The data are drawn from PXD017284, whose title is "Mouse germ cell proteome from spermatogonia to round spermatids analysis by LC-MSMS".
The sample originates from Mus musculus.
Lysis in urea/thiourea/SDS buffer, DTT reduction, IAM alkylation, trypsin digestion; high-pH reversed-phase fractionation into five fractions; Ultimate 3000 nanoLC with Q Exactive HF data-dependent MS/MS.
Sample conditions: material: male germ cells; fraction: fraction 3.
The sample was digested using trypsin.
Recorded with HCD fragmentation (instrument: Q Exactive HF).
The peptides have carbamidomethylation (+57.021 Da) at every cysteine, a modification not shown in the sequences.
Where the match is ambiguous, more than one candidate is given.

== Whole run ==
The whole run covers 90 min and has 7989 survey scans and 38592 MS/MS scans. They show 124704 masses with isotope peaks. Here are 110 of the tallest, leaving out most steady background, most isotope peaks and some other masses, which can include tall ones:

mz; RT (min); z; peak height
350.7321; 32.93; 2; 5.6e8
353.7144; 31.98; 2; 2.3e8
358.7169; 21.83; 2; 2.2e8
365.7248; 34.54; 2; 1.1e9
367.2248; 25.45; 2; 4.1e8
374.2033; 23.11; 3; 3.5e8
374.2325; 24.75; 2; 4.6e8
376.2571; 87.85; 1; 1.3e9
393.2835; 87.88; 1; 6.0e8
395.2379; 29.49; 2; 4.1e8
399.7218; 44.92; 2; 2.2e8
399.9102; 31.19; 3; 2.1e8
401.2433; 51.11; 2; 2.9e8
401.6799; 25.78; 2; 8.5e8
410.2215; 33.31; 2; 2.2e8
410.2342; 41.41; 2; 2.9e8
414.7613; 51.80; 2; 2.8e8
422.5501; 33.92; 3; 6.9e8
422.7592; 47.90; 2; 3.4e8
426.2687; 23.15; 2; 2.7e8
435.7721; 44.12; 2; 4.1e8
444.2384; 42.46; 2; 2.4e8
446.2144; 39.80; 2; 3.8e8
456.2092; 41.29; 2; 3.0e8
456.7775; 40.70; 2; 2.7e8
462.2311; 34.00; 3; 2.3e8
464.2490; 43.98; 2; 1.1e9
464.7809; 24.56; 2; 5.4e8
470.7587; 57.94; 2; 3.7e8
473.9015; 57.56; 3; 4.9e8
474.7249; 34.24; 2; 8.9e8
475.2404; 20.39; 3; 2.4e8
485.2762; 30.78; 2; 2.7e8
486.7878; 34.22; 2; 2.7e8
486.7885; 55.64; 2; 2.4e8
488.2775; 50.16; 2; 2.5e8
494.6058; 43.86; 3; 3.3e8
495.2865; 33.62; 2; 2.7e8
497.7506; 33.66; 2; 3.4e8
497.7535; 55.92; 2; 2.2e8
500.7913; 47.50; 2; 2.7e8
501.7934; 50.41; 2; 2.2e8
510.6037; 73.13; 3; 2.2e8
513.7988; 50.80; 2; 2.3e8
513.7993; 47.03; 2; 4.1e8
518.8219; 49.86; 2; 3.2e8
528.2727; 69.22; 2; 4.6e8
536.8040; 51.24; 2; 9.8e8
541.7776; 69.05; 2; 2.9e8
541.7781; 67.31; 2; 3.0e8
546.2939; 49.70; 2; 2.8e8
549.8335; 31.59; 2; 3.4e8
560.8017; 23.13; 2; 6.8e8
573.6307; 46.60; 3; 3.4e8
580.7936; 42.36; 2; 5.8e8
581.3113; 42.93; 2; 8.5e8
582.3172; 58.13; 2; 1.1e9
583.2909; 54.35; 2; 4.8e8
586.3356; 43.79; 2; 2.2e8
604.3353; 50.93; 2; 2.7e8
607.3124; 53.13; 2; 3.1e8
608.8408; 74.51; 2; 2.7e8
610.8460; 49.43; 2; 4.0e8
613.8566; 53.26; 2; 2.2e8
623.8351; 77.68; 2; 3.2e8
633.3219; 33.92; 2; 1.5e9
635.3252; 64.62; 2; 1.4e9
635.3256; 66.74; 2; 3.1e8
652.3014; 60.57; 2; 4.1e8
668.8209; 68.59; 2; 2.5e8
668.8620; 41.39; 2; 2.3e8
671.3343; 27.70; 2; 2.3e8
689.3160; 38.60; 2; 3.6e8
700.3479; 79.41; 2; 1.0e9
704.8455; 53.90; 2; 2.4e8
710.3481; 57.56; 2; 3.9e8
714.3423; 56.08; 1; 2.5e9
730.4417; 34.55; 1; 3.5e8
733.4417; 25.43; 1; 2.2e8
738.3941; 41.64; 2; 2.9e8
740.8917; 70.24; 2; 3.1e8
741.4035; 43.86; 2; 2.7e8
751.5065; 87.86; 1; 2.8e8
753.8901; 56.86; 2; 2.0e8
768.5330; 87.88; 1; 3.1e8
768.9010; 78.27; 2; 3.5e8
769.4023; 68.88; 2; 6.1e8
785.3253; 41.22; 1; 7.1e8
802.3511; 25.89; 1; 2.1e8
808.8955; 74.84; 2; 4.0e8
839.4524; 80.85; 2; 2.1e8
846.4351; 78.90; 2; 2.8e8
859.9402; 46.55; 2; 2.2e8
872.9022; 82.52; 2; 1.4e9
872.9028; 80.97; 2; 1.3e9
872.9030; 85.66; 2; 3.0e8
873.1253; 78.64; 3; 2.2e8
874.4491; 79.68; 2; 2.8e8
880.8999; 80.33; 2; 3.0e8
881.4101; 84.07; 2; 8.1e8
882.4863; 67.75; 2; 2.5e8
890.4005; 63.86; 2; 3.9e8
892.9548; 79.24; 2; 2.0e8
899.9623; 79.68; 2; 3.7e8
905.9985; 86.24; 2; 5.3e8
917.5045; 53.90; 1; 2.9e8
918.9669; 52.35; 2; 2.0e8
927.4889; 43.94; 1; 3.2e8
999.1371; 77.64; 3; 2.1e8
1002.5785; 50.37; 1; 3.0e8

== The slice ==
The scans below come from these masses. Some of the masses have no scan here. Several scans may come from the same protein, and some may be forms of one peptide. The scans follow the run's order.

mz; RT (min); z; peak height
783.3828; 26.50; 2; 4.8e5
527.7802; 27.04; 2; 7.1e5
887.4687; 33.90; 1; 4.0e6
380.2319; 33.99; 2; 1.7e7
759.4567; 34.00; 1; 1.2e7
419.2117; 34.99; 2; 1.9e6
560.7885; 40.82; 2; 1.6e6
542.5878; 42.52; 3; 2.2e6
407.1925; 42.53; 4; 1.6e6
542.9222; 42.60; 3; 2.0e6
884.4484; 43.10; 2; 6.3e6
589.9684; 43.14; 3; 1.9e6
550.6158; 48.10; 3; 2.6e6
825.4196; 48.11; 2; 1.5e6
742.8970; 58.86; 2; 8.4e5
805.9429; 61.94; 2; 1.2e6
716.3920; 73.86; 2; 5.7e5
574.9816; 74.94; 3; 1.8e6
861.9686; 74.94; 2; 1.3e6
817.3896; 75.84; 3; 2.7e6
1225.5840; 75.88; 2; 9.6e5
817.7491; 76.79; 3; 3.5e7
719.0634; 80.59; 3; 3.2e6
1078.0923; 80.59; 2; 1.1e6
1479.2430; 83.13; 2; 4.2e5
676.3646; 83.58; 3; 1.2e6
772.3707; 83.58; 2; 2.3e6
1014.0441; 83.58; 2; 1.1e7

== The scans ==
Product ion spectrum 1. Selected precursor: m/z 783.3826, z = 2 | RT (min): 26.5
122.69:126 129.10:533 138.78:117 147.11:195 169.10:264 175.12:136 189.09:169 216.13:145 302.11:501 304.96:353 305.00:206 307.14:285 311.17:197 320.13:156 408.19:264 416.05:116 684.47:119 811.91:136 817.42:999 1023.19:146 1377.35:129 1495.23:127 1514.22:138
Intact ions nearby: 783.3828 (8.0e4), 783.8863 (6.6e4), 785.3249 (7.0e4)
Interpreted peaks:
y1 +K: 147.11
y2 +C: 307.14
y3 +T: 408.19
y8: 817.42
b2 +TS: 189.09
b3 +M: 320.13
y1-H2O: 129.10
b3-H2O: 302.11
int(PA): 169.10
int(SK): 216.13
int(PAAA): 311.17
Putative peptide: TSMVDSKPAAAVTCK, 0.90
Source protein: Biorientation of chromosomes in cell division protein 1-like 1 (Bod1l, E9Q6J5)

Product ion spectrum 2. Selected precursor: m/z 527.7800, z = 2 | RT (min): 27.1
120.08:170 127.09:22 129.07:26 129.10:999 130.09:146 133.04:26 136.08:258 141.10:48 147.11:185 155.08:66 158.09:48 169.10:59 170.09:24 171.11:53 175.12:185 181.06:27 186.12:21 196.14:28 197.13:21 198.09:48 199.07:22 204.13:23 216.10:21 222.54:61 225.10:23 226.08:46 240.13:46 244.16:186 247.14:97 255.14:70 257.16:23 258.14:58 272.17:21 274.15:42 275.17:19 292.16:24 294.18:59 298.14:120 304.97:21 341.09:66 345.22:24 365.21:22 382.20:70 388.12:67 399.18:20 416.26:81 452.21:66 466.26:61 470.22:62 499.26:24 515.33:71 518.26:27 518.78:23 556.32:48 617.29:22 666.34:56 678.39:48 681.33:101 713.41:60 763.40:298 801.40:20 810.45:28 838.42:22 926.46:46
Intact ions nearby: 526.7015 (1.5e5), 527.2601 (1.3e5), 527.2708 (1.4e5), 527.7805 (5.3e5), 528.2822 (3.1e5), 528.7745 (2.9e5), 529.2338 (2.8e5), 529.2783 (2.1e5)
Interpreted peaks:
y1 +K: 147.11
y2 +F: 294.18
y3 +A: 365.21
y4 +T: 466.26
y6 +AE: 666.34
y7 +P: 763.40
y7(2+): 382.20
y8 +Y: 926.46
b2 +KY: 292.16
y1-H2O: 129.10
y1-NH3: 130.09
b2-H2O: 274.15
parent-H2O(2+): 518.78
int(PAE): 298.14
int(PAET): 399.18
int(PAETA): 470.22
int(PAETAF): 617.29
imm F: 120.08
imm Y: 136.08
Putative peptide: KYPAETAFK, 0.99
Source protein: Biorientation of chromosomes in cell division protein 1-like 1 (Bod1l, E9Q6J5)

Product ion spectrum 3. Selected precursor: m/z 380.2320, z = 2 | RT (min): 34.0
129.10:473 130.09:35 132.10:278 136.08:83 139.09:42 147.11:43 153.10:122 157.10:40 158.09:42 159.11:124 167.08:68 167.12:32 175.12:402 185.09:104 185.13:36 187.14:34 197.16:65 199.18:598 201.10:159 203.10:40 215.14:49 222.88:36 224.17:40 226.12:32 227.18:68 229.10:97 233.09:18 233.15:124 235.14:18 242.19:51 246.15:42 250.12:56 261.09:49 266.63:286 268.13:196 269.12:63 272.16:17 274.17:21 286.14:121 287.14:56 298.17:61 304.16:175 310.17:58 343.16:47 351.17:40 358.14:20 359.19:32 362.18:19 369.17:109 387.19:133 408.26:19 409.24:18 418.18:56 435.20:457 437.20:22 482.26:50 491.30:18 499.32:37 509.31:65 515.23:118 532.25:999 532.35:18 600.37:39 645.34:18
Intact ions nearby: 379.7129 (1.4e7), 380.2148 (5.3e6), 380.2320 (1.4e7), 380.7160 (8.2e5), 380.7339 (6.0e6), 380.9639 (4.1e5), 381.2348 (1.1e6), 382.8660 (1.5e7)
Interpreted peaks:
y1 +L: 132.10
y2 +T: 233.15
b2 +KL: 242.19
y2-H2O: 215.14
b2-H2O: 224.17
b4-H2O: 408.26
b4-NH3: 409.24
b5-H2O: 509.31
Putative peptide: KLPSTTL, 0.90
Source protein: Ribosomal protein S6 kinase alpha-1 (Rps6ka1, P18653)

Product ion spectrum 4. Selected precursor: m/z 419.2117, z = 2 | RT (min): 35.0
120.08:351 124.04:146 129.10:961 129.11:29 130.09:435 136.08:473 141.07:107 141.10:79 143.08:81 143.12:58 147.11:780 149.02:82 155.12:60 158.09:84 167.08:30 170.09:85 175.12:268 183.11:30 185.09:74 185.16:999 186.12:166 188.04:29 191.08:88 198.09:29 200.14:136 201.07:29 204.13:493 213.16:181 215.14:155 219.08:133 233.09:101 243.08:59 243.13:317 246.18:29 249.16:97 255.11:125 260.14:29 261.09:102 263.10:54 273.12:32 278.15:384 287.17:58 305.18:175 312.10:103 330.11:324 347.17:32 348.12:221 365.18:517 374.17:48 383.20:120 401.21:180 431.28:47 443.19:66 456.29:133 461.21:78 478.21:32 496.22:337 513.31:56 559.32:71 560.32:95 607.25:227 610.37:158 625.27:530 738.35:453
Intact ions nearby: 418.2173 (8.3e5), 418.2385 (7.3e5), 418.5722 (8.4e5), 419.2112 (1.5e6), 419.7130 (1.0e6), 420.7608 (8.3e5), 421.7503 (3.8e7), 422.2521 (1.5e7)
Interpreted peaks:
y1 +K: 147.11
y2 +M: 278.15
y3 +S: 365.18
y4 +M: 496.22
y5 +E: 625.27
y6 +L: 738.35
b2 +VL: 213.16
y1-H2O: 129.10
y1-NH3: 130.09
y2-H2O: 260.14
y3-H2O: 347.17
y4-H2O: 478.21
y5-H2O: 607.25
a2: 185.16
int(MS-CO): 191.08
int(MS-H2O): 201.07
int(LE-CO): 215.14
int(MS): 219.08
int(EM-CO): 233.09
int(EM-H2O): 243.08
int(LE): 243.13
int(EM): 261.09
int(EMS-H2O): 330.11
int(EMS): 348.12
int(LEM): 374.17
int(LEMS): 461.21
Putative peptide: VLEMSMK, 0.99
Source protein: WD repeat-containing protein 11 (Wdr11, Q8K1X1)

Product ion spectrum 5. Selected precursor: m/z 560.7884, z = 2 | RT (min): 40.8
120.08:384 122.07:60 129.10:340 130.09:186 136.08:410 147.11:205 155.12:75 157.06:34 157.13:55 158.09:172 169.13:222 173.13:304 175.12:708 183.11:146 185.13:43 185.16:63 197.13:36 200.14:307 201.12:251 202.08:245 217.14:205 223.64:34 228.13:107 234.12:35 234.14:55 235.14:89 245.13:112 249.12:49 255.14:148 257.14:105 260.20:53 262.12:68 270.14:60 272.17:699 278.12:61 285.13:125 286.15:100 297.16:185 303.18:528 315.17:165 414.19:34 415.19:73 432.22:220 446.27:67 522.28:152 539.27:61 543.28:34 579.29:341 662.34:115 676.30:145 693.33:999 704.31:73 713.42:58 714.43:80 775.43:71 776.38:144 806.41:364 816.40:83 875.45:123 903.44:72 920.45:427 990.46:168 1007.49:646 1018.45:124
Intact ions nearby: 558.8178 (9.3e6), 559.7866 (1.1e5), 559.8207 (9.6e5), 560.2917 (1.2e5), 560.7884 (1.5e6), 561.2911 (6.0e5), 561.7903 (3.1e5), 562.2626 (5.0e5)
Interpreted peaks:
y1 +R: 175.12
y3 +GA: 303.18
y4 +E: 432.22
y5 +F: 579.29
y6 +N: 693.33
y7 +I: 806.41
y8 +N: 920.45
y9 +S: 1007.49
b2 +IS: 201.12
b3 +N: 315.17
y1-NH3: 158.09
y3-NH3: 286.15
y4-NH3: 415.19
y6-NH3: 676.30
y8-NH3: 903.44
y9-NH3: 990.46
b2-H2O: 183.11
b3-H2O: 297.16
a2: 173.13
int(NI-CO): 200.14
int(SN): 202.08
int(NI): 228.13
int(NF): 262.12
imm F: 120.08
Putative peptide: ISNINFEGAR, 0.99
Source protein: snRNA-activating protein complex subunit 4 (Snapc4, Q8BP86)

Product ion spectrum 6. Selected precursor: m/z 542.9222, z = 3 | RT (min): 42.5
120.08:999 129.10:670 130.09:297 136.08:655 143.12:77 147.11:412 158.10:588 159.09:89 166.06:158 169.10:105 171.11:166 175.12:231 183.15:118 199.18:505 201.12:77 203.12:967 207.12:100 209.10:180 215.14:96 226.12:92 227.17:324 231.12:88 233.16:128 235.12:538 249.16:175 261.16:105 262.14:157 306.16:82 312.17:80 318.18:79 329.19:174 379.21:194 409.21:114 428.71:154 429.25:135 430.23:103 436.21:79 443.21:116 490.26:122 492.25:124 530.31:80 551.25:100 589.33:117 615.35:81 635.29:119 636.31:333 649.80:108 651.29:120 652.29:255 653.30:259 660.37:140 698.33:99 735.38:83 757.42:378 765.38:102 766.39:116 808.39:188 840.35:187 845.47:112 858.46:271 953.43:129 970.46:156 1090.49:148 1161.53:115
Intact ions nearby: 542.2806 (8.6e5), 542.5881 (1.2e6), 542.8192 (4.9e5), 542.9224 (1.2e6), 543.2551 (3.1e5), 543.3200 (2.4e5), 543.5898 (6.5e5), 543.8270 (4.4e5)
Interpreted peaks:
y1 +K: 147.11
y2 +D: 262.14
y3 +F: 409.21
y7: 840.35
y8 +L: 953.43
y9 +H: 1090.49
y10 +A: 1161.53
y11(2+) +H: 649.80
y12(2+) +P: 698.33
b2 +MV: 231.12
y1-H2O: 129.10
y1-NH3: 130.09
a2: 203.12
int(PHA): 306.16
int(PHAH): 443.21
imm F: 120.08
Putative peptide: MVPHAHLGENMFDK with an M+1 precursor, 0.99
Source protein: HAUS augmin-like complex, subunit 6 (Haus6, Q6NV99)

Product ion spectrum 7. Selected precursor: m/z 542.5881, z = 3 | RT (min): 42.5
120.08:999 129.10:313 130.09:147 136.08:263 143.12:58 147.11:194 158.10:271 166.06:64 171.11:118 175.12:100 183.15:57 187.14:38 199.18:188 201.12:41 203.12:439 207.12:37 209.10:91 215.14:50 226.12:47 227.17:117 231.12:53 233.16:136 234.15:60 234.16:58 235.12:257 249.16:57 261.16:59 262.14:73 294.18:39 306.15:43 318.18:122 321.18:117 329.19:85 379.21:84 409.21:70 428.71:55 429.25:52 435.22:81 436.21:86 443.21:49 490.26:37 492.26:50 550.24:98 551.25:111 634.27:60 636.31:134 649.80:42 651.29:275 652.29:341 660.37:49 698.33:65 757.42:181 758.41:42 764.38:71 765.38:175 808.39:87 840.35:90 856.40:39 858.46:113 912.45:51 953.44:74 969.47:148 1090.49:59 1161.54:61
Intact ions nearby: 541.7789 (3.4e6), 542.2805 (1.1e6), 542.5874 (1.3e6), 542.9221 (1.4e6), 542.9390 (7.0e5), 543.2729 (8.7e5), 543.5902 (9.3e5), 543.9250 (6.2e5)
Interpreted peaks:
y1 +K: 147.11
y2 +D: 262.14
y3 +F: 409.21
y7: 840.35
y8 +L: 953.44
y9 +H: 1090.49
y10 +A: 1161.54
y11(2+) +H: 649.80
y12(2+) +P: 698.33
b2 +MV: 231.12
y1-H2O: 129.10
y1-NH3: 130.09
a2: 203.12
int(PHA): 306.15
int(PHAH): 443.21
imm F: 120.08
Putative peptide: MVPHAHLGENMFDK, 0.99
Source protein: HAUS augmin-like complex, subunit 6 (Haus6, Q6NV99)

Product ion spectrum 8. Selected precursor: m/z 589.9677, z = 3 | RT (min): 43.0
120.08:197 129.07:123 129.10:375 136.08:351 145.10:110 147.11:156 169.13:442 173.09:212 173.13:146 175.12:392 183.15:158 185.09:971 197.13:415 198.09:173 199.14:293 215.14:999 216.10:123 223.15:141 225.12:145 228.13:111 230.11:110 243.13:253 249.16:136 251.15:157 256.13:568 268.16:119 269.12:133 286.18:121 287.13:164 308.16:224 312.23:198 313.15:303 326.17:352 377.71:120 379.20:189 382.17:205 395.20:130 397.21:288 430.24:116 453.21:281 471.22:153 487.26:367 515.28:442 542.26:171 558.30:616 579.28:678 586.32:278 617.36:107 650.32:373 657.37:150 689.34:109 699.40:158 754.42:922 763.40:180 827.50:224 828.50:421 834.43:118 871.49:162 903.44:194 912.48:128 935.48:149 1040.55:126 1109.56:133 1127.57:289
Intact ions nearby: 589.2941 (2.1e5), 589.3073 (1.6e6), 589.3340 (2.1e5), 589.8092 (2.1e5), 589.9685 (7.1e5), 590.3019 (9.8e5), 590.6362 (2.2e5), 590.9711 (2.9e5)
Interpreted peaks:
y1 +R: 175.12
y4 +PTG: 430.24
y5 +G: 487.26
y6 +A: 558.30
y7 +V: 657.37
y8 +P: 754.42
y8(2+): 377.71
y10 +GT: 912.48
y12 +GA: 1040.55
y13 +S: 1127.57
b2 +[+42.0106]-AA: 185.09
b3 +A: 256.13
b4 +G: 313.15
b6 +SA: 471.22
b7 +A: 542.26
y13-H2O: 1109.56
b5-H2O: 382.17
b6-H2O: 453.21
a3: 228.13
int(AGS-H2O): 198.09
int(AGS): 216.10
int(SAA): 230.11
int(PVA): 268.16
int(AAGS): 287.13
Putative peptide: [+42.0106]-AAAGSAAVSGAGTPVAGPTGR, 0.99
Source protein: SNARE-associated protein Snapin (Snapin, Q9Z266)

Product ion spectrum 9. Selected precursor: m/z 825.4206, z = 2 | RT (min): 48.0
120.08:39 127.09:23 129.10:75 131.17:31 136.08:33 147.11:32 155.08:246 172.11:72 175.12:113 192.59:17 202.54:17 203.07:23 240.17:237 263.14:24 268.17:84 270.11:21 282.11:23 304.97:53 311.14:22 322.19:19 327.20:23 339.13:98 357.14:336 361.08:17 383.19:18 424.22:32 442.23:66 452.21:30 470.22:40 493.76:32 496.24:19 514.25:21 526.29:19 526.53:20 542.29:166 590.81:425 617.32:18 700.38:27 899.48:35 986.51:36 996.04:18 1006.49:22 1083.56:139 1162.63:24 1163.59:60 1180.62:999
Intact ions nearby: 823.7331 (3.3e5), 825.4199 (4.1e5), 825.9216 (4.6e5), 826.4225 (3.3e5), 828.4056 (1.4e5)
Interpreted peaks:
y1 +R: 175.12
y2 +F: 322.19
y5 +HQL: 700.38
y8 +AGA: 899.48
y9 +S: 986.51
y9(2+): 493.76
y10 +P: 1083.56
y10(2+): 542.29
y11 +P: 1180.62
y11(2+): 590.81
b2 +DS: 203.07
b4 +PG: 357.14
b5 +I: 470.22
y11-NH3: 1163.59
b3-H2O: 282.11
b4-H2O: 339.13
b5-H2O: 452.21
a5: 442.23
int(PG-CO): 127.09
int(PG): 155.08
int(PGI): 268.17
imm F: 120.08
Putative peptide: DSPGIPPSAGAHQLFR, 0.99
Source protein: Ribosomal protein S6 kinase alpha-1 (Rps6ka1, P18653)

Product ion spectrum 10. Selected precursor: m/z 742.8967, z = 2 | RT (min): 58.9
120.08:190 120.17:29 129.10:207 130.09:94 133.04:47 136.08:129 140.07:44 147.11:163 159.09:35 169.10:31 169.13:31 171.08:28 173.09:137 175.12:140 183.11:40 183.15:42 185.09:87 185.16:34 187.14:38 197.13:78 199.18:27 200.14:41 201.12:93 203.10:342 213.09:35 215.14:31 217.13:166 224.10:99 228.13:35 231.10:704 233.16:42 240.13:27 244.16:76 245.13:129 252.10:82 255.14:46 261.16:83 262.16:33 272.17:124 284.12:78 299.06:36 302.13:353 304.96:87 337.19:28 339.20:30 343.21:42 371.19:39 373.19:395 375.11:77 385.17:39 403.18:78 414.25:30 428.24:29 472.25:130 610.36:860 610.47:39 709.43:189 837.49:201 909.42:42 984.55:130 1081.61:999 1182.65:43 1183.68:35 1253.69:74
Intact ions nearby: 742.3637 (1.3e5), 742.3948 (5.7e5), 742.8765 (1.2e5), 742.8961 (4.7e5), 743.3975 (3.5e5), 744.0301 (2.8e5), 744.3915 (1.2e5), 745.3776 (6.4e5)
Interpreted peaks:
y1 +R: 175.12
y2 +P: 272.17
y3 +A: 343.21
y4 +A: 414.25
y6 +PV: 610.36
y7 +V: 709.43
y8 +Q: 837.49
y9 +F: 984.55
y10 +P: 1081.61
y11 +T: 1182.65
y12 +A: 1253.69
b2 +TE: 231.10
b3 +A: 302.13
b4 +T: 403.18
y2-NH3: 255.14
b2-H2O: 213.09
b3-H2O: 284.12
b4-H2O: 385.17
a2: 203.10
int(AP): 169.10
int(VP-CO): 169.13
int(AT): 173.09
int(VP): 197.13
int(QV-CO): 200.14
int(PF-CO): 217.13
int(QV): 228.13
int(PF): 245.13
int(PVAA): 339.20
int(PFQ): 373.19
int(PFQV): 472.25
imm F: 120.08
Putative peptide: TEATPFQVPVAAPR with an M+1 precursor, 0.99
Source protein: snRNA-activating protein complex subunit 4 (Snapc4, Q8BP86)

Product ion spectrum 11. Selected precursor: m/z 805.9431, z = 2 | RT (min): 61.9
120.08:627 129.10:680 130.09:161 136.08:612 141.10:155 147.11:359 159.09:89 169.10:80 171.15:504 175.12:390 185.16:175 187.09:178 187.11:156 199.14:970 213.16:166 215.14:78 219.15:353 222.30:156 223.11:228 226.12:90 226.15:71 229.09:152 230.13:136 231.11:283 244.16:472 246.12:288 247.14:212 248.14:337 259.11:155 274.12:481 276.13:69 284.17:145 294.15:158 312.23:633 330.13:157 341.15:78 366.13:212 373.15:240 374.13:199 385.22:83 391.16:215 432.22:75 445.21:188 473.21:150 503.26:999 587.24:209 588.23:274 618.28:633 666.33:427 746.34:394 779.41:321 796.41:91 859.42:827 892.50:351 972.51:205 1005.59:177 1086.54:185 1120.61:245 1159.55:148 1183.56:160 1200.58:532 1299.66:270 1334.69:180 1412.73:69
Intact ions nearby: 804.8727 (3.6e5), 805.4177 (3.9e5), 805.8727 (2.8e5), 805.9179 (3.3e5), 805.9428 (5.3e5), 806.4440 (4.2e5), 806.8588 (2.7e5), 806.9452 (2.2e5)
Interpreted peaks:
y1 +R: 175.12
y3 +QE: 432.22
y4 +A: 503.26
y5 +N[+0.9840]: 618.28
y6 +Q: 746.34
y7 +L: 859.42
y8 +I: 972.51
y10 +NN: 1200.58
y11 +V: 1299.66
y12 +L: 1412.73
b2 +VV: 199.14
b3 +L: 312.23
y10-NH3: 1183.56
a2: 171.15
Putative peptide: VVLVNNILQN[+0.9840]AQER, 0.99
Source protein: SNARE-associated protein Snapin (Snapin, Q9Z266)

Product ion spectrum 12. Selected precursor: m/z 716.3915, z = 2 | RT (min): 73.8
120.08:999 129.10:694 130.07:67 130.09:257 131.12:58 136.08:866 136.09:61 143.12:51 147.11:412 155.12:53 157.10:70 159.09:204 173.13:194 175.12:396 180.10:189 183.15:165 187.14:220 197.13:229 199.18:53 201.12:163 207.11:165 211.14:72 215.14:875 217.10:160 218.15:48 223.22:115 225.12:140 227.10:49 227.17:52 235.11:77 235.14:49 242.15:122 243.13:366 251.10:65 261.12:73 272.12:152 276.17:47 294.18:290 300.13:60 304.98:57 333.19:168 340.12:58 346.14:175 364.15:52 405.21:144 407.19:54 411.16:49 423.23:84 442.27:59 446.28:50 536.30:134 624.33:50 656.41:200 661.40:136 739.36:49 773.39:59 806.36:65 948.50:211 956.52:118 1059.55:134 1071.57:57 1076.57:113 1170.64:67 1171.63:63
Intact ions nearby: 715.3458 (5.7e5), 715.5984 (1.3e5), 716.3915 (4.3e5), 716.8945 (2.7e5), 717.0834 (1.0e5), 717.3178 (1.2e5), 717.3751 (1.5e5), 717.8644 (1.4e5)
Interpreted peaks:
y1 +K: 147.11
y2 +F: 294.18
y3 +E: 423.23
y4 +L: 536.30
y8: 948.50
y9 +Q: 1076.57
b2 +EL: 243.13
y1-H2O: 129.10
y1-NH3: 130.09
y2-H2O: 276.17
y3-H2O: 405.21
y9-NH3: 1059.55
y10-H2O: 1171.63
b2-H2O: 225.12
a2: 215.14
int(NNA): 300.13
imm F: 120.08
Putative peptide: ELLQNNALLEFK, 0.99
Source protein: G-protein-signaling modulator 2 (Gpsm2, Q8VDU0)

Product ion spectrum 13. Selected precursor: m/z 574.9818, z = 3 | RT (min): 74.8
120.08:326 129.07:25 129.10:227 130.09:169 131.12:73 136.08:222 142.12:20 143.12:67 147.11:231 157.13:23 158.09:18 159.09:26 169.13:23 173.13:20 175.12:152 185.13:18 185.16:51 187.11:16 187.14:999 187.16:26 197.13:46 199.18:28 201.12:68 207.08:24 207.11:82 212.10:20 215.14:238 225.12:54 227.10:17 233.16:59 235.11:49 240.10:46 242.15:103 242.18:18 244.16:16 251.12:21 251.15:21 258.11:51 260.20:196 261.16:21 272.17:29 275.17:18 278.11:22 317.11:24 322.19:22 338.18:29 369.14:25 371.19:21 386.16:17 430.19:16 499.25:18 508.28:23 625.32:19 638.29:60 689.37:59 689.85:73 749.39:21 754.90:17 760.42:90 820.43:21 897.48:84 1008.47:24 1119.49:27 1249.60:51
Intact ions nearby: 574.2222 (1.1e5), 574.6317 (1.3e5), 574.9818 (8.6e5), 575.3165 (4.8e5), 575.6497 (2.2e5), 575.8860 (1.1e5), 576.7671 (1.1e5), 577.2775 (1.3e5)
Interpreted peaks:
y1 +K: 147.11
y2 +I: 260.20
y7: 760.42
y8 +H: 897.48
y13(2+): 754.90
b2 +TL: 215.14
y1-H2O: 129.10
y1-NH3: 130.09
y11-H2O(2+): 625.32
y12-NH3(2+): 689.85
b2-H2O: 197.13
a2: 187.14
int(AL-CO): 157.13
int(LS-CO): 173.13
int(AL): 185.13
int(LS): 201.12
int(QE-H2O): 240.10
int(LQ): 242.15
int(LH): 251.15
int(QE): 258.11
int(SND): 317.11
int(LHA): 322.19
int(LQE): 371.19
int(QEQ): 386.16
int(LSND): 430.19
int(LQEQ): 499.25
Putative peptide: TLLQEQLHALSNDIK, 0.90
Source protein: WD repeat-containing protein 11 (Wdr11, Q8K1X1)

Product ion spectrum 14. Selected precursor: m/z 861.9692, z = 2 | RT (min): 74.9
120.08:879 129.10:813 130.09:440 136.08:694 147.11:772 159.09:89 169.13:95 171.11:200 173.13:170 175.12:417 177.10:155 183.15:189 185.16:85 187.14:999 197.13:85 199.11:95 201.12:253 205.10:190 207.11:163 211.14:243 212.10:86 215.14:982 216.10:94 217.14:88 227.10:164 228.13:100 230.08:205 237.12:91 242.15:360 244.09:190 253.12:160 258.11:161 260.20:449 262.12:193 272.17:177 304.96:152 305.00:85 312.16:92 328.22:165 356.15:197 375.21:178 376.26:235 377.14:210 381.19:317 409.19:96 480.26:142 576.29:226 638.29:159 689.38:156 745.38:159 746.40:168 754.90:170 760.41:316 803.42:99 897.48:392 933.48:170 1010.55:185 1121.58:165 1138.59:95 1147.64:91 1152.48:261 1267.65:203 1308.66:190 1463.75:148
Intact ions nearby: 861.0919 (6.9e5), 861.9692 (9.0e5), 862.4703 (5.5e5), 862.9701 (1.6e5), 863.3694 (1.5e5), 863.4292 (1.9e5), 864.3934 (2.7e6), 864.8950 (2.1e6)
The same neutral mass as scan 13, in a different charge state and at about the same time. The peaks in common include that scan's b2, y1, y2, y7, y8 and y13(2+).
Interpreted peaks:
y1 +K: 147.11
y2 +I: 260.20
y5 +SND: 576.29
y6 +L: 689.38
y7 +A: 760.41
y8 +H: 897.48
y9 +L: 1010.55
y11 +EQ: 1267.65
y13(2+) +LQ: 754.90
b2 +TL: 215.14
b3 +L: 328.22
b10: 1147.64
b13 +SND: 1463.75
y1-H2O: 129.10
y1-NH3: 130.09
y10-NH3: 1121.58
y13-NH3(2+): 746.40
b2-H2O: 197.13
a2: 187.14
Putative peptide: TLLQEQLHALSNDIK, 0.99
Source protein: WD repeat-containing protein 11 (Wdr11, Q8K1X1)

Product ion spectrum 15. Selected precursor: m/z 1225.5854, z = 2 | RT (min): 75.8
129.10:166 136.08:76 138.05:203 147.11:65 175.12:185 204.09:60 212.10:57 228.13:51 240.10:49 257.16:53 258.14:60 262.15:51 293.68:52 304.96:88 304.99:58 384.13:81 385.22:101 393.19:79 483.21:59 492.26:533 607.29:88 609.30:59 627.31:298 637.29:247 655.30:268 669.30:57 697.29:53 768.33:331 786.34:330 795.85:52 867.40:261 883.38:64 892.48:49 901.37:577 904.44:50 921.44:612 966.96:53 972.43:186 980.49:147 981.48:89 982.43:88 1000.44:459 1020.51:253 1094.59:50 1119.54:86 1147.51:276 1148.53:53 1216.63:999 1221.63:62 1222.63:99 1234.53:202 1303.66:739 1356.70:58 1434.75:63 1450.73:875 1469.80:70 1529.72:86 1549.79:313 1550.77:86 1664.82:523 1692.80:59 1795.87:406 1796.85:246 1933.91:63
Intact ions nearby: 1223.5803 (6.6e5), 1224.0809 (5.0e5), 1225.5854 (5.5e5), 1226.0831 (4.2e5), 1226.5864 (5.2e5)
Interpreted peaks:
y1 +R: 175.12
y2 +S: 262.15
y3 +M: 393.19
y4 +V: 492.26
y5 +D: 607.29
y9: 921.44
y10 +V: 1020.51
y12 +PV: 1216.63
y13 +S: 1303.66
y14 +F: 1450.73
y15 +V: 1549.79
y16 +D: 1664.82
y17 +M: 1795.87
y18(2+) +H: 966.96
b6: 655.30
b7 +M: 786.34
b8 +D: 901.37
b9 +V: 1000.44
b10 +F: 1147.51
b11 +S: 1234.53
b14 +PVV: 1529.72
b6-H2O: 637.29
b7-H2O: 768.33
b9-H2O: 982.43
a6: 627.31
int(SGI): 258.14
int(HMD): 384.13
Putative peptide: LSETSHMDVFSPVVGSGIDVMSR, 0.99
Source protein: HAUS augmin-like complex, subunit 6 (Haus6, Q6NV99)

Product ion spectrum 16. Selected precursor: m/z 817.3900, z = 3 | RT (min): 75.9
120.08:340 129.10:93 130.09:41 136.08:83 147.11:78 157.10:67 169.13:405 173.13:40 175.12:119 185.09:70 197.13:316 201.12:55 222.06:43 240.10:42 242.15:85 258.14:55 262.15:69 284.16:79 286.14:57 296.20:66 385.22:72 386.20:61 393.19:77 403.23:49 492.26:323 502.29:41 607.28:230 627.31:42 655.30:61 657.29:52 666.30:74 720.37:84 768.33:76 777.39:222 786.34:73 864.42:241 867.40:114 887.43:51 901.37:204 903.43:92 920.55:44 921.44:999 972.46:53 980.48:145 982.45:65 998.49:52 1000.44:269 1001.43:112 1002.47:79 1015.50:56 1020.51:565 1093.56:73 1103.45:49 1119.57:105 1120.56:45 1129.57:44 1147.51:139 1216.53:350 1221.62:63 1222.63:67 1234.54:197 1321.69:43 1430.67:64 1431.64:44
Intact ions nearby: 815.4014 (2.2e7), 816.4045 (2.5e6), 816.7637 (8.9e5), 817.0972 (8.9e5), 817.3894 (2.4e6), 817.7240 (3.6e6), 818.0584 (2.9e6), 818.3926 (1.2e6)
The same neutral mass as scan 15, at another charge and at about the same time. Shared peaks include scan 15's b11, y1, y2, y3, y4, y5, y9 and y10.
Interpreted peaks:
y1 +R: 175.12
y2 +S: 262.15
y3 +M: 393.19
y4 +V: 492.26
y5 +D: 607.28
y6 +I: 720.37
y7 +G: 777.39
y8 +S: 864.42
y9 +G: 921.44
y10 +V: 1020.51
y11 +V: 1119.57
b2 +LS: 201.12
b6: 655.30
b7 +M: 786.34
b8 +D: 901.37
b9 +V: 1000.44
b10 +F: 1147.51
b11 +S: 1234.54
b12(2+) +P: 666.30
y9-H2O: 903.43
b7-H2O: 768.33
b11-H2O: 1216.53
b12-H2O(2+): 657.29
a2: 173.13
a6: 627.31
int(VG-CO): 129.10
int(VG): 157.10
int(PV-CO): 169.13
int(SP): 185.09
int(PV): 197.13
int(SGI): 258.14
int(SPV): 284.16
int(GID): 286.14
int(PVV): 296.20
imm F: 120.08
Putative peptide: LSETSHMDVFSPVVGSGIDVMSR, 0.99
Source protein: HAUS augmin-like complex, subunit 6 (Haus6, Q6NV99)

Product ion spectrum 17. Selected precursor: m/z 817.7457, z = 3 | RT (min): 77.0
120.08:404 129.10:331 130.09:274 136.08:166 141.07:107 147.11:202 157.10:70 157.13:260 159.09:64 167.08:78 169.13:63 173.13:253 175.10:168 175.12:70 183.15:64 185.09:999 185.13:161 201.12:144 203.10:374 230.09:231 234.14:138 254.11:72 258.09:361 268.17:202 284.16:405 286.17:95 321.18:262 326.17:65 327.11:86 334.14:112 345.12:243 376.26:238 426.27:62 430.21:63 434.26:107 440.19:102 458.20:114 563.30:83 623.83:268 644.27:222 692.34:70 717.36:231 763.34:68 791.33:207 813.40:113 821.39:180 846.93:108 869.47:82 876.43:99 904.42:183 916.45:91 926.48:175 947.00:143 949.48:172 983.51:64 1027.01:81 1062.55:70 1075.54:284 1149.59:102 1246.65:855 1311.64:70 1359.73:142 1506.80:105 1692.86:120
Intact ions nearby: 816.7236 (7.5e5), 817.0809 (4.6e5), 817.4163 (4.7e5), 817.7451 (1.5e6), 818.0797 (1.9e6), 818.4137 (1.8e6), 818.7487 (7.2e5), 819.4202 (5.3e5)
Interpreted peaks:
y1 +K: 147.11
y2 +S: 234.14
y3 +S: 321.18
y4 +I: 434.26
y5 +E: 563.30
y6 +E: 692.34
y7 +E: 821.39
y8 +K: 949.48
y10 +SL: 1149.59
y11 +P: 1246.65
y11(2+): 623.83
y12 +L: 1359.73
y13 +F: 1506.80
y15 +GE: 1692.86
y15(2+): 846.93
y17(2+) +SL: 947.00
y18(2+) +C: 1027.01
y19(2+) +P: 1075.54
y19(3+): 717.36
b2 +TT: 203.10
y1-H2O: 129.10
y1-NH3: 130.09
b2-H2O: 185.09
b3-H2O: 284.16
a2: 175.10
int(TV-CO): 173.13
int(TV): 201.12
int(PC-CO): 230.09
int(PC): 258.09
int(PCS-H2O): 327.11
int(GEF): 334.14
int(PCS): 345.12
int(PSLK): 426.27
int(TVPC): 458.20
int(PCSLGE): 644.27
imm F: 120.08
Putative peptide: TTVPCSLGEFLPSLKEEEISSK, 0.99
Source protein: HAUS augmin-like complex, subunit 6 (Haus6, Q6NV99)

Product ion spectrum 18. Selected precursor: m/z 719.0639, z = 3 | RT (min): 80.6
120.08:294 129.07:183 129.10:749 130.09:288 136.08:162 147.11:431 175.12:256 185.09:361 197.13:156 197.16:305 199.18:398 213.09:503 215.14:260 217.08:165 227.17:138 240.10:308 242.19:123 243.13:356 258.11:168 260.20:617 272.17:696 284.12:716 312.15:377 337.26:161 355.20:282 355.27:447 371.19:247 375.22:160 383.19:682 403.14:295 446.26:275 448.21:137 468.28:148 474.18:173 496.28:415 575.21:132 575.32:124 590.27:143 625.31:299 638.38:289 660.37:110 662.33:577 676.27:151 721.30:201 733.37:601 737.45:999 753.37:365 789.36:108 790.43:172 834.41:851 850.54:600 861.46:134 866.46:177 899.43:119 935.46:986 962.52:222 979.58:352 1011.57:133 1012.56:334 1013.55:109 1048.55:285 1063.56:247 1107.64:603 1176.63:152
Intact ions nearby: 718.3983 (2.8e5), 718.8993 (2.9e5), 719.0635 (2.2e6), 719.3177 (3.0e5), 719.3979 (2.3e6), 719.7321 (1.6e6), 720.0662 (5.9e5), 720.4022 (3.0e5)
Interpreted peaks:
y1 +K: 147.11
y2 +I: 260.20
y3 +D: 375.22
y4 +A: 446.26
y6 +SE: 662.33
y7 +A: 733.37
y8 +T: 834.41
y9 +T: 935.46
y10 +L: 1048.55
b2 +KL: 242.19
b3 +L: 355.27
b6 +PDA: 638.38
b7 +V: 737.45
b8 +L: 850.54
b9 +E: 979.58
b10 +Q: 1107.64
y1-H2O: 129.10
y1-NH3: 130.09
b3-H2O: 337.26
int(PD-CO): 185.09
int(LT-H2O): 197.13
int(LL-CO): 199.18
int(PD): 213.09
int(LT): 215.14
int(SE): 217.08
int(LL): 227.17
int(EQ-H2O): 240.10
int(LE): 243.13
int(EQ): 258.11
int(PDA): 284.12
int(LEQ): 371.19
int(PDAV): 383.19
int(SEAD): 403.14
int(PDAVL): 496.28
int(PDAVLE): 625.31
Putative peptide: KLLPDAVLEQLTTASEADIK, 0.99
Source protein: U3 small nucleolar RNA-associated protein NOL7 (Nol7, Q9D7Z3)

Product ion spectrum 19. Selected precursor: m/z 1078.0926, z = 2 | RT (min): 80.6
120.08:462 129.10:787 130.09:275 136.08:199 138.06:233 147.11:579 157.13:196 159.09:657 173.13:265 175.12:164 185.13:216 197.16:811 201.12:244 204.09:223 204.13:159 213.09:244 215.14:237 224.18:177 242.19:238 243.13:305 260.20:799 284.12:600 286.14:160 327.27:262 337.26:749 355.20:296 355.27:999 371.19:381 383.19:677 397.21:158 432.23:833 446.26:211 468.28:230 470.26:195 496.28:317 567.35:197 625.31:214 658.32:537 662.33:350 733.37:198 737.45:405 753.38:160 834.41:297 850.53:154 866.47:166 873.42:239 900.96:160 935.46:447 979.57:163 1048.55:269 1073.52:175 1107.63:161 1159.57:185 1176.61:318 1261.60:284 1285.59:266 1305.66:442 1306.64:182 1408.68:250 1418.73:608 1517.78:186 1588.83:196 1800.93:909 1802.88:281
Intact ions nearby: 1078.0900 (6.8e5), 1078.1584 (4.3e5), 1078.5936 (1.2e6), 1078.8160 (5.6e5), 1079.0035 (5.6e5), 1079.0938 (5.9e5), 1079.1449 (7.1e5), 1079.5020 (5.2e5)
Same neutral mass as scan 18, at another charge and at about the same time. The peaks in common include scan 18's y1, y2, y4, y6, y7, y8, y9 and y10.
Interpreted peaks:
y1 +K: 147.11
y2 +I: 260.20
y4 +AD: 446.26
y6 +SE: 662.33
y7 +A: 733.37
y8 +T: 834.41
y9 +T: 935.46
y10 +L: 1048.55
y11 +Q: 1176.61
y12 +E: 1305.66
y13 +L: 1418.73
y14 +V: 1517.78
y15 +A: 1588.83
y17 +PD: 1800.93
y17(2+): 900.96
b2 +KL: 242.19
b3 +L: 355.27
b5 +PD: 567.35
b7 +AV: 737.45
b8 +L: 850.53
b9 +E: 979.57
b10 +Q: 1107.63
y1-H2O: 129.10
y1-NH3: 130.09
y11-NH3: 1159.57
b2-H2O: 224.18
b3-H2O: 337.26
a3: 327.27
int(PD): 213.09
int(LT): 215.14
int(PDA): 284.12
int(DAV): 286.14
int(LEQ): 371.19
int(PDAV): 383.19
int(LPDA): 397.21
int(VLEQ): 470.26
int(PDAVL): 496.28
int(PDAVLE): 625.31
Putative peptide: KLLPDAVLEQLTTASEADIK, 0.99
Source protein: U3 small nucleolar RNA-associated protein NOL7 (Nol7, Q9D7Z3)
Looks chimeric with: LEWDGFFSTTVTNPEPMGK, charge 2, m/z 1078.50; its peaks: y2 204.13, b2 243.13, y4 432.23, y6 658.32, y10 1073.52, y12 1261.60

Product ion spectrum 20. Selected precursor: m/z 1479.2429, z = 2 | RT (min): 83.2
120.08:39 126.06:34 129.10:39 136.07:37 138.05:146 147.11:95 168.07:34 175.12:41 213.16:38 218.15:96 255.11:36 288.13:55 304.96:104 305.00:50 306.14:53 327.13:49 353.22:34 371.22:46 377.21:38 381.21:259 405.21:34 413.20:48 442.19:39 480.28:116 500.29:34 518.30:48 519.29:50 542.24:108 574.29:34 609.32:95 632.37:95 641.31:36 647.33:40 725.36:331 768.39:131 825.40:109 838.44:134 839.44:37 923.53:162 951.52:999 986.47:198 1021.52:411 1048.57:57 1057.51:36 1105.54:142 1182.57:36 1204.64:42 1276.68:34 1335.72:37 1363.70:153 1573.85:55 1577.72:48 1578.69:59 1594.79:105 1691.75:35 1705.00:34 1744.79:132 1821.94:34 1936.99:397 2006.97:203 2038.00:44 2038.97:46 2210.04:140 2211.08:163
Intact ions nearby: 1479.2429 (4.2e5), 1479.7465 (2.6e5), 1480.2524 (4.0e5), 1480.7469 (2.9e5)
Interpreted peaks:
y1 +K: 147.11
y2 +A: 218.15
y3 +Y: 381.21
y4 +V: 480.28
y5 +E: 609.32
y7 +SE: 825.40
y9 +PV: 1021.52
y14: 1594.79
y18: 2006.97
b7: 725.36
b8 +L: 838.44
b9 +L: 951.52
b10 +P: 1048.57
b12 +PM: 1276.68
b13 +S: 1363.70
b15 +PL: 1573.85
b17 +TF: 1821.94
b18 +D: 1936.99
y1-H2O: 129.10
b2-NH3: 255.11
a9: 923.53
int(PVSEE): 542.24
int(PVSEEV): 641.31
imm F: 120.08
imm Y: 136.07
Putative peptide: DRPAAVDLLPPMSPLTFDPVSEEVYAK, 0.99
Source protein: HAUS augmin-like complex, subunit 6 (Haus6, Q6NV99)

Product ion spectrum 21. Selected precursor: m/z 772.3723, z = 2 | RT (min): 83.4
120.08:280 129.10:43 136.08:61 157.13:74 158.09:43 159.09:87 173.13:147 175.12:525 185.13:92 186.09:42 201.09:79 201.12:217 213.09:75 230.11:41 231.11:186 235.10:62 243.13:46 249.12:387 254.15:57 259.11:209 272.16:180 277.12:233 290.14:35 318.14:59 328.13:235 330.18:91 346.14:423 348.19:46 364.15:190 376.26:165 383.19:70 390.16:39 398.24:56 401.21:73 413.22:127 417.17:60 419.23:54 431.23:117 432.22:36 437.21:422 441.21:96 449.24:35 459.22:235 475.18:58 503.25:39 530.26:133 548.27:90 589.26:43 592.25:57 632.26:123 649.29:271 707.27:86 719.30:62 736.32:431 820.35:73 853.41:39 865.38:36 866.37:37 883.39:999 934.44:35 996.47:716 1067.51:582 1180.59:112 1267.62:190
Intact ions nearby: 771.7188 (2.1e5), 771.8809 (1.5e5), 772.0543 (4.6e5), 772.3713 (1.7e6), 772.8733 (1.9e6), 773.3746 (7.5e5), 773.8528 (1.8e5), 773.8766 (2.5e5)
Interpreted peaks:
y1 +R: 175.12
y2 +D: 290.14
y3 +F: 437.21
y5 +PD: 649.29
y6 +S: 736.32
y7 +F: 883.39
y8 +I: 996.47
y9 +A: 1067.51
y10 +L: 1180.59
y11 +S: 1267.62
b2 +EF: 277.12
b3 +S: 364.15
b5 +LA: 548.27
y1-NH3: 158.09
y5-NH3: 632.26
y6-NH3: 719.30
y7-H2O: 865.38
y7-NH3: 866.37
b2-H2O: 259.11
b3-H2O: 346.14
b4-H2O: 459.22
b5-H2O: 530.26
a2: 249.12
int(LA-CO): 157.13
int(SL-CO): 173.13
int(LA): 185.13
int(SL): 201.12
int(PD): 213.09
int(SLA-H2O): 254.15
int(SLA): 272.16
int(FSL-H2O): 330.18
int(FSL): 348.19
int(FSLA): 419.23
int(PDFD): 475.18
imm F: 120.08
Putative peptide: EFSLAIFSPDFDR, 0.99
Source protein: HAUS augmin-like complex, subunit 6 (Haus6, Q6NV99)

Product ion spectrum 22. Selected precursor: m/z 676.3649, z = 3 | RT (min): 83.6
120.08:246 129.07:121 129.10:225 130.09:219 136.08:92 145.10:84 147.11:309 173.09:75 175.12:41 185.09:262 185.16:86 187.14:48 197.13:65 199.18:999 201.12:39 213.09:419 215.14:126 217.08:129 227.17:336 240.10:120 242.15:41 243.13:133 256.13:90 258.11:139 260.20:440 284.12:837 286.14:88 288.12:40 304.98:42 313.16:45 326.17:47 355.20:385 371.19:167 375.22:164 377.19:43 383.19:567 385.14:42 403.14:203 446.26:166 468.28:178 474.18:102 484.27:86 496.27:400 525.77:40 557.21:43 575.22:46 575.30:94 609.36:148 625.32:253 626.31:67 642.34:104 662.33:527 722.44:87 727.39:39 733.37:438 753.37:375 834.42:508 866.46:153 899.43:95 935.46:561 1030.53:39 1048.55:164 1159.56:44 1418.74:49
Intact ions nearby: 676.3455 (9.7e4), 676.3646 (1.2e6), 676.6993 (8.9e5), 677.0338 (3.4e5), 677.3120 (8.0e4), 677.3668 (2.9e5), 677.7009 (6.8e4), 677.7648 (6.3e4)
Compared with scan 18, the neutral mass is about 128.10 Da lighter. Recurring here: that scan's y2, y3, y4, y6, y7, y8, y9 and y10. Shifted by that mass: scan 18's b3 to 227.17 (b2 here), b7 to 609.36 (b6 here), b8 to 722.44 (b7 here).
Interpreted peaks:
y1 +K: 147.11
y2 +I: 260.20
y3 +D: 375.22
y4 +A: 446.26
y5 +E: 575.30
y6 +S: 662.33
y7 +A: 733.37
y8 +T: 834.42
y9 +T: 935.46
y10 +L: 1048.55
y13 +LEQ: 1418.74
b2 +LL: 227.17
b6: 609.36
b7 +L: 722.44
y1-H2O: 129.10
y1-NH3: 130.09
y10-H2O: 1030.53
a2: 199.18
int(TA-CO): 145.10
int(TA): 173.09
int(PD-CO): 185.09
int(LT-CO): 187.14
int(LT-H2O): 197.13
int(PD): 213.09
int(LT): 215.14
int(SE): 217.08
int(EQ-H2O): 240.10
int(QL): 242.15
int(LE): 243.13
int(EQ): 258.11
int(PDA): 284.12
int(DAV): 286.14
int(ASE): 288.12
int(LPD): 326.17
int(LEQ): 371.19
int(PDAV): 383.19
int(SEAD): 403.14
int(PDAVL): 496.27
int(PDAVLE): 625.32
Putative peptide: LLPDAVLEQLTTASEADIK, 0.99
Source protein: U3 small nucleolar RNA-associated protein NOL7 (Nol7, Q9D7Z3)

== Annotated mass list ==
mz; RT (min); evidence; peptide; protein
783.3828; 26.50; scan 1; TSMVDSKPAAAVTCK; Bod1l
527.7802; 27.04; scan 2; KYPAETAFK; Bod1l
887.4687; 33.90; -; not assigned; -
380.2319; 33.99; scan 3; KLPSTTL; Rps6ka1
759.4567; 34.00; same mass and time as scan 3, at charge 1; KLPSTTL; Rps6ka1
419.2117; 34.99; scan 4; VLEMSMK; Wdr11
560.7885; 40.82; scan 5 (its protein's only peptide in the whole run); ISNINFEGAR; Snapc4 (rests on one peptide)
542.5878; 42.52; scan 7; MVPHAHLGENMFDK; Haus6
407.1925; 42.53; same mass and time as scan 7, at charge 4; MVPHAHLGENMFDK; Haus6
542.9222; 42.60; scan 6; MVPHAHLGENMFDK with an M+1 precursor; Haus6
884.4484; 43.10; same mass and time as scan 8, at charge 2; [+42.0106]-AAAGSAAVSGAGTPVAGPTGR; Snapin
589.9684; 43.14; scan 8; [+42.0106]-AAAGSAAVSGAGTPVAGPTGR; Snapin
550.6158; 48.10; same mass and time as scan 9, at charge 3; DSPGIPPSAGAHQLFR; Rps6ka1
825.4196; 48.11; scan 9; DSPGIPPSAGAHQLFR; Rps6ka1
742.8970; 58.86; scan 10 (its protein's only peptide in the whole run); TEATPFQVPVAAPR with an M+1 precursor; Snapc4 (rests on one peptide)
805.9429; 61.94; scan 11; VVLVNNILQN[+0.9840]AQER; Snapin
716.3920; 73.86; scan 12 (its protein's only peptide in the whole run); ELLQNNALLEFK; Gpsm2 (rests on one peptide)
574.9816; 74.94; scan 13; TLLQEQLHALSNDIK; Wdr11
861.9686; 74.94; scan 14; TLLQEQLHALSNDIK; Wdr11
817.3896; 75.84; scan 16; LSETSHMDVFSPVVGSGIDVMSR; Haus6
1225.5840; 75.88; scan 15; LSETSHMDVFSPVVGSGIDVMSR; Haus6
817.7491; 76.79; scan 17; TTVPCSLGEFLPSLKEEEISSK; Haus6
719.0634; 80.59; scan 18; KLLPDAVLEQLTTASEADIK; Nol7
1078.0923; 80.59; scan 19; KLLPDAVLEQLTTASEADIK; Nol7
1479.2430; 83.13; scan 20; DRPAAVDLLPPMSPLTFDPVSEEVYAK; Haus6
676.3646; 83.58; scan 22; LLPDAVLEQLTTASEADIK; Nol7
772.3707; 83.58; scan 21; EFSLAIFSPDFDR; Haus6
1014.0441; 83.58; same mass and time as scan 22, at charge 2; LLPDAVLEQLTTASEADIK; Nol7

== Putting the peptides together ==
- Scans 1 and 2: 2 peptides of Biorientation of chromosomes in cell division protein 1-like 1 (Bod1l, E9Q6J5). These scans cover residues 1163-1177 and 2815-2823 of its 3032 residues.
- Scans 3 and 9: 2 peptides of Ribosomal protein S6 kinase alpha-1 (Rps6ka1, P18653). These scans cover residues 351-366 and 718-724 of its 724 residues.
- Scans 4, 13 and 14: 2 peptides of WD repeat-containing protein 11 (Wdr11, Q8K1X1). These scans cover residues 819-825 and 884-898 of its 1223 residues.
- Scans 5 and 10: 2 peptides of snRNA-activating protein complex subunit 4 (Snapc4, Q8BP86). These scans cover residues 266-275 and 844-857 of its 1333 residues.
- Scans 6, 7, 15, 16, 17, 20 and 21: 5 peptides of HAUS augmin-like complex, subunit 6 (Haus6, Q6NV99). These scans cover residues 35-48, 393-419, 631-643, 698-720 and 903-924 of its 933 residues.
- Scans 8 and 11: 2 peptides of SNARE-associated protein Snapin (Snapin, Q9Z266). These scans cover residues 2-22 and 92-105 of its 136 residues.
- Scans 18, 19 and 22: 2 peptides of U3 small nucleolar RNA-associated protein NOL7 (Nol7, Q9D7Z3). These scans cover residues 108-127 of its 254 residues.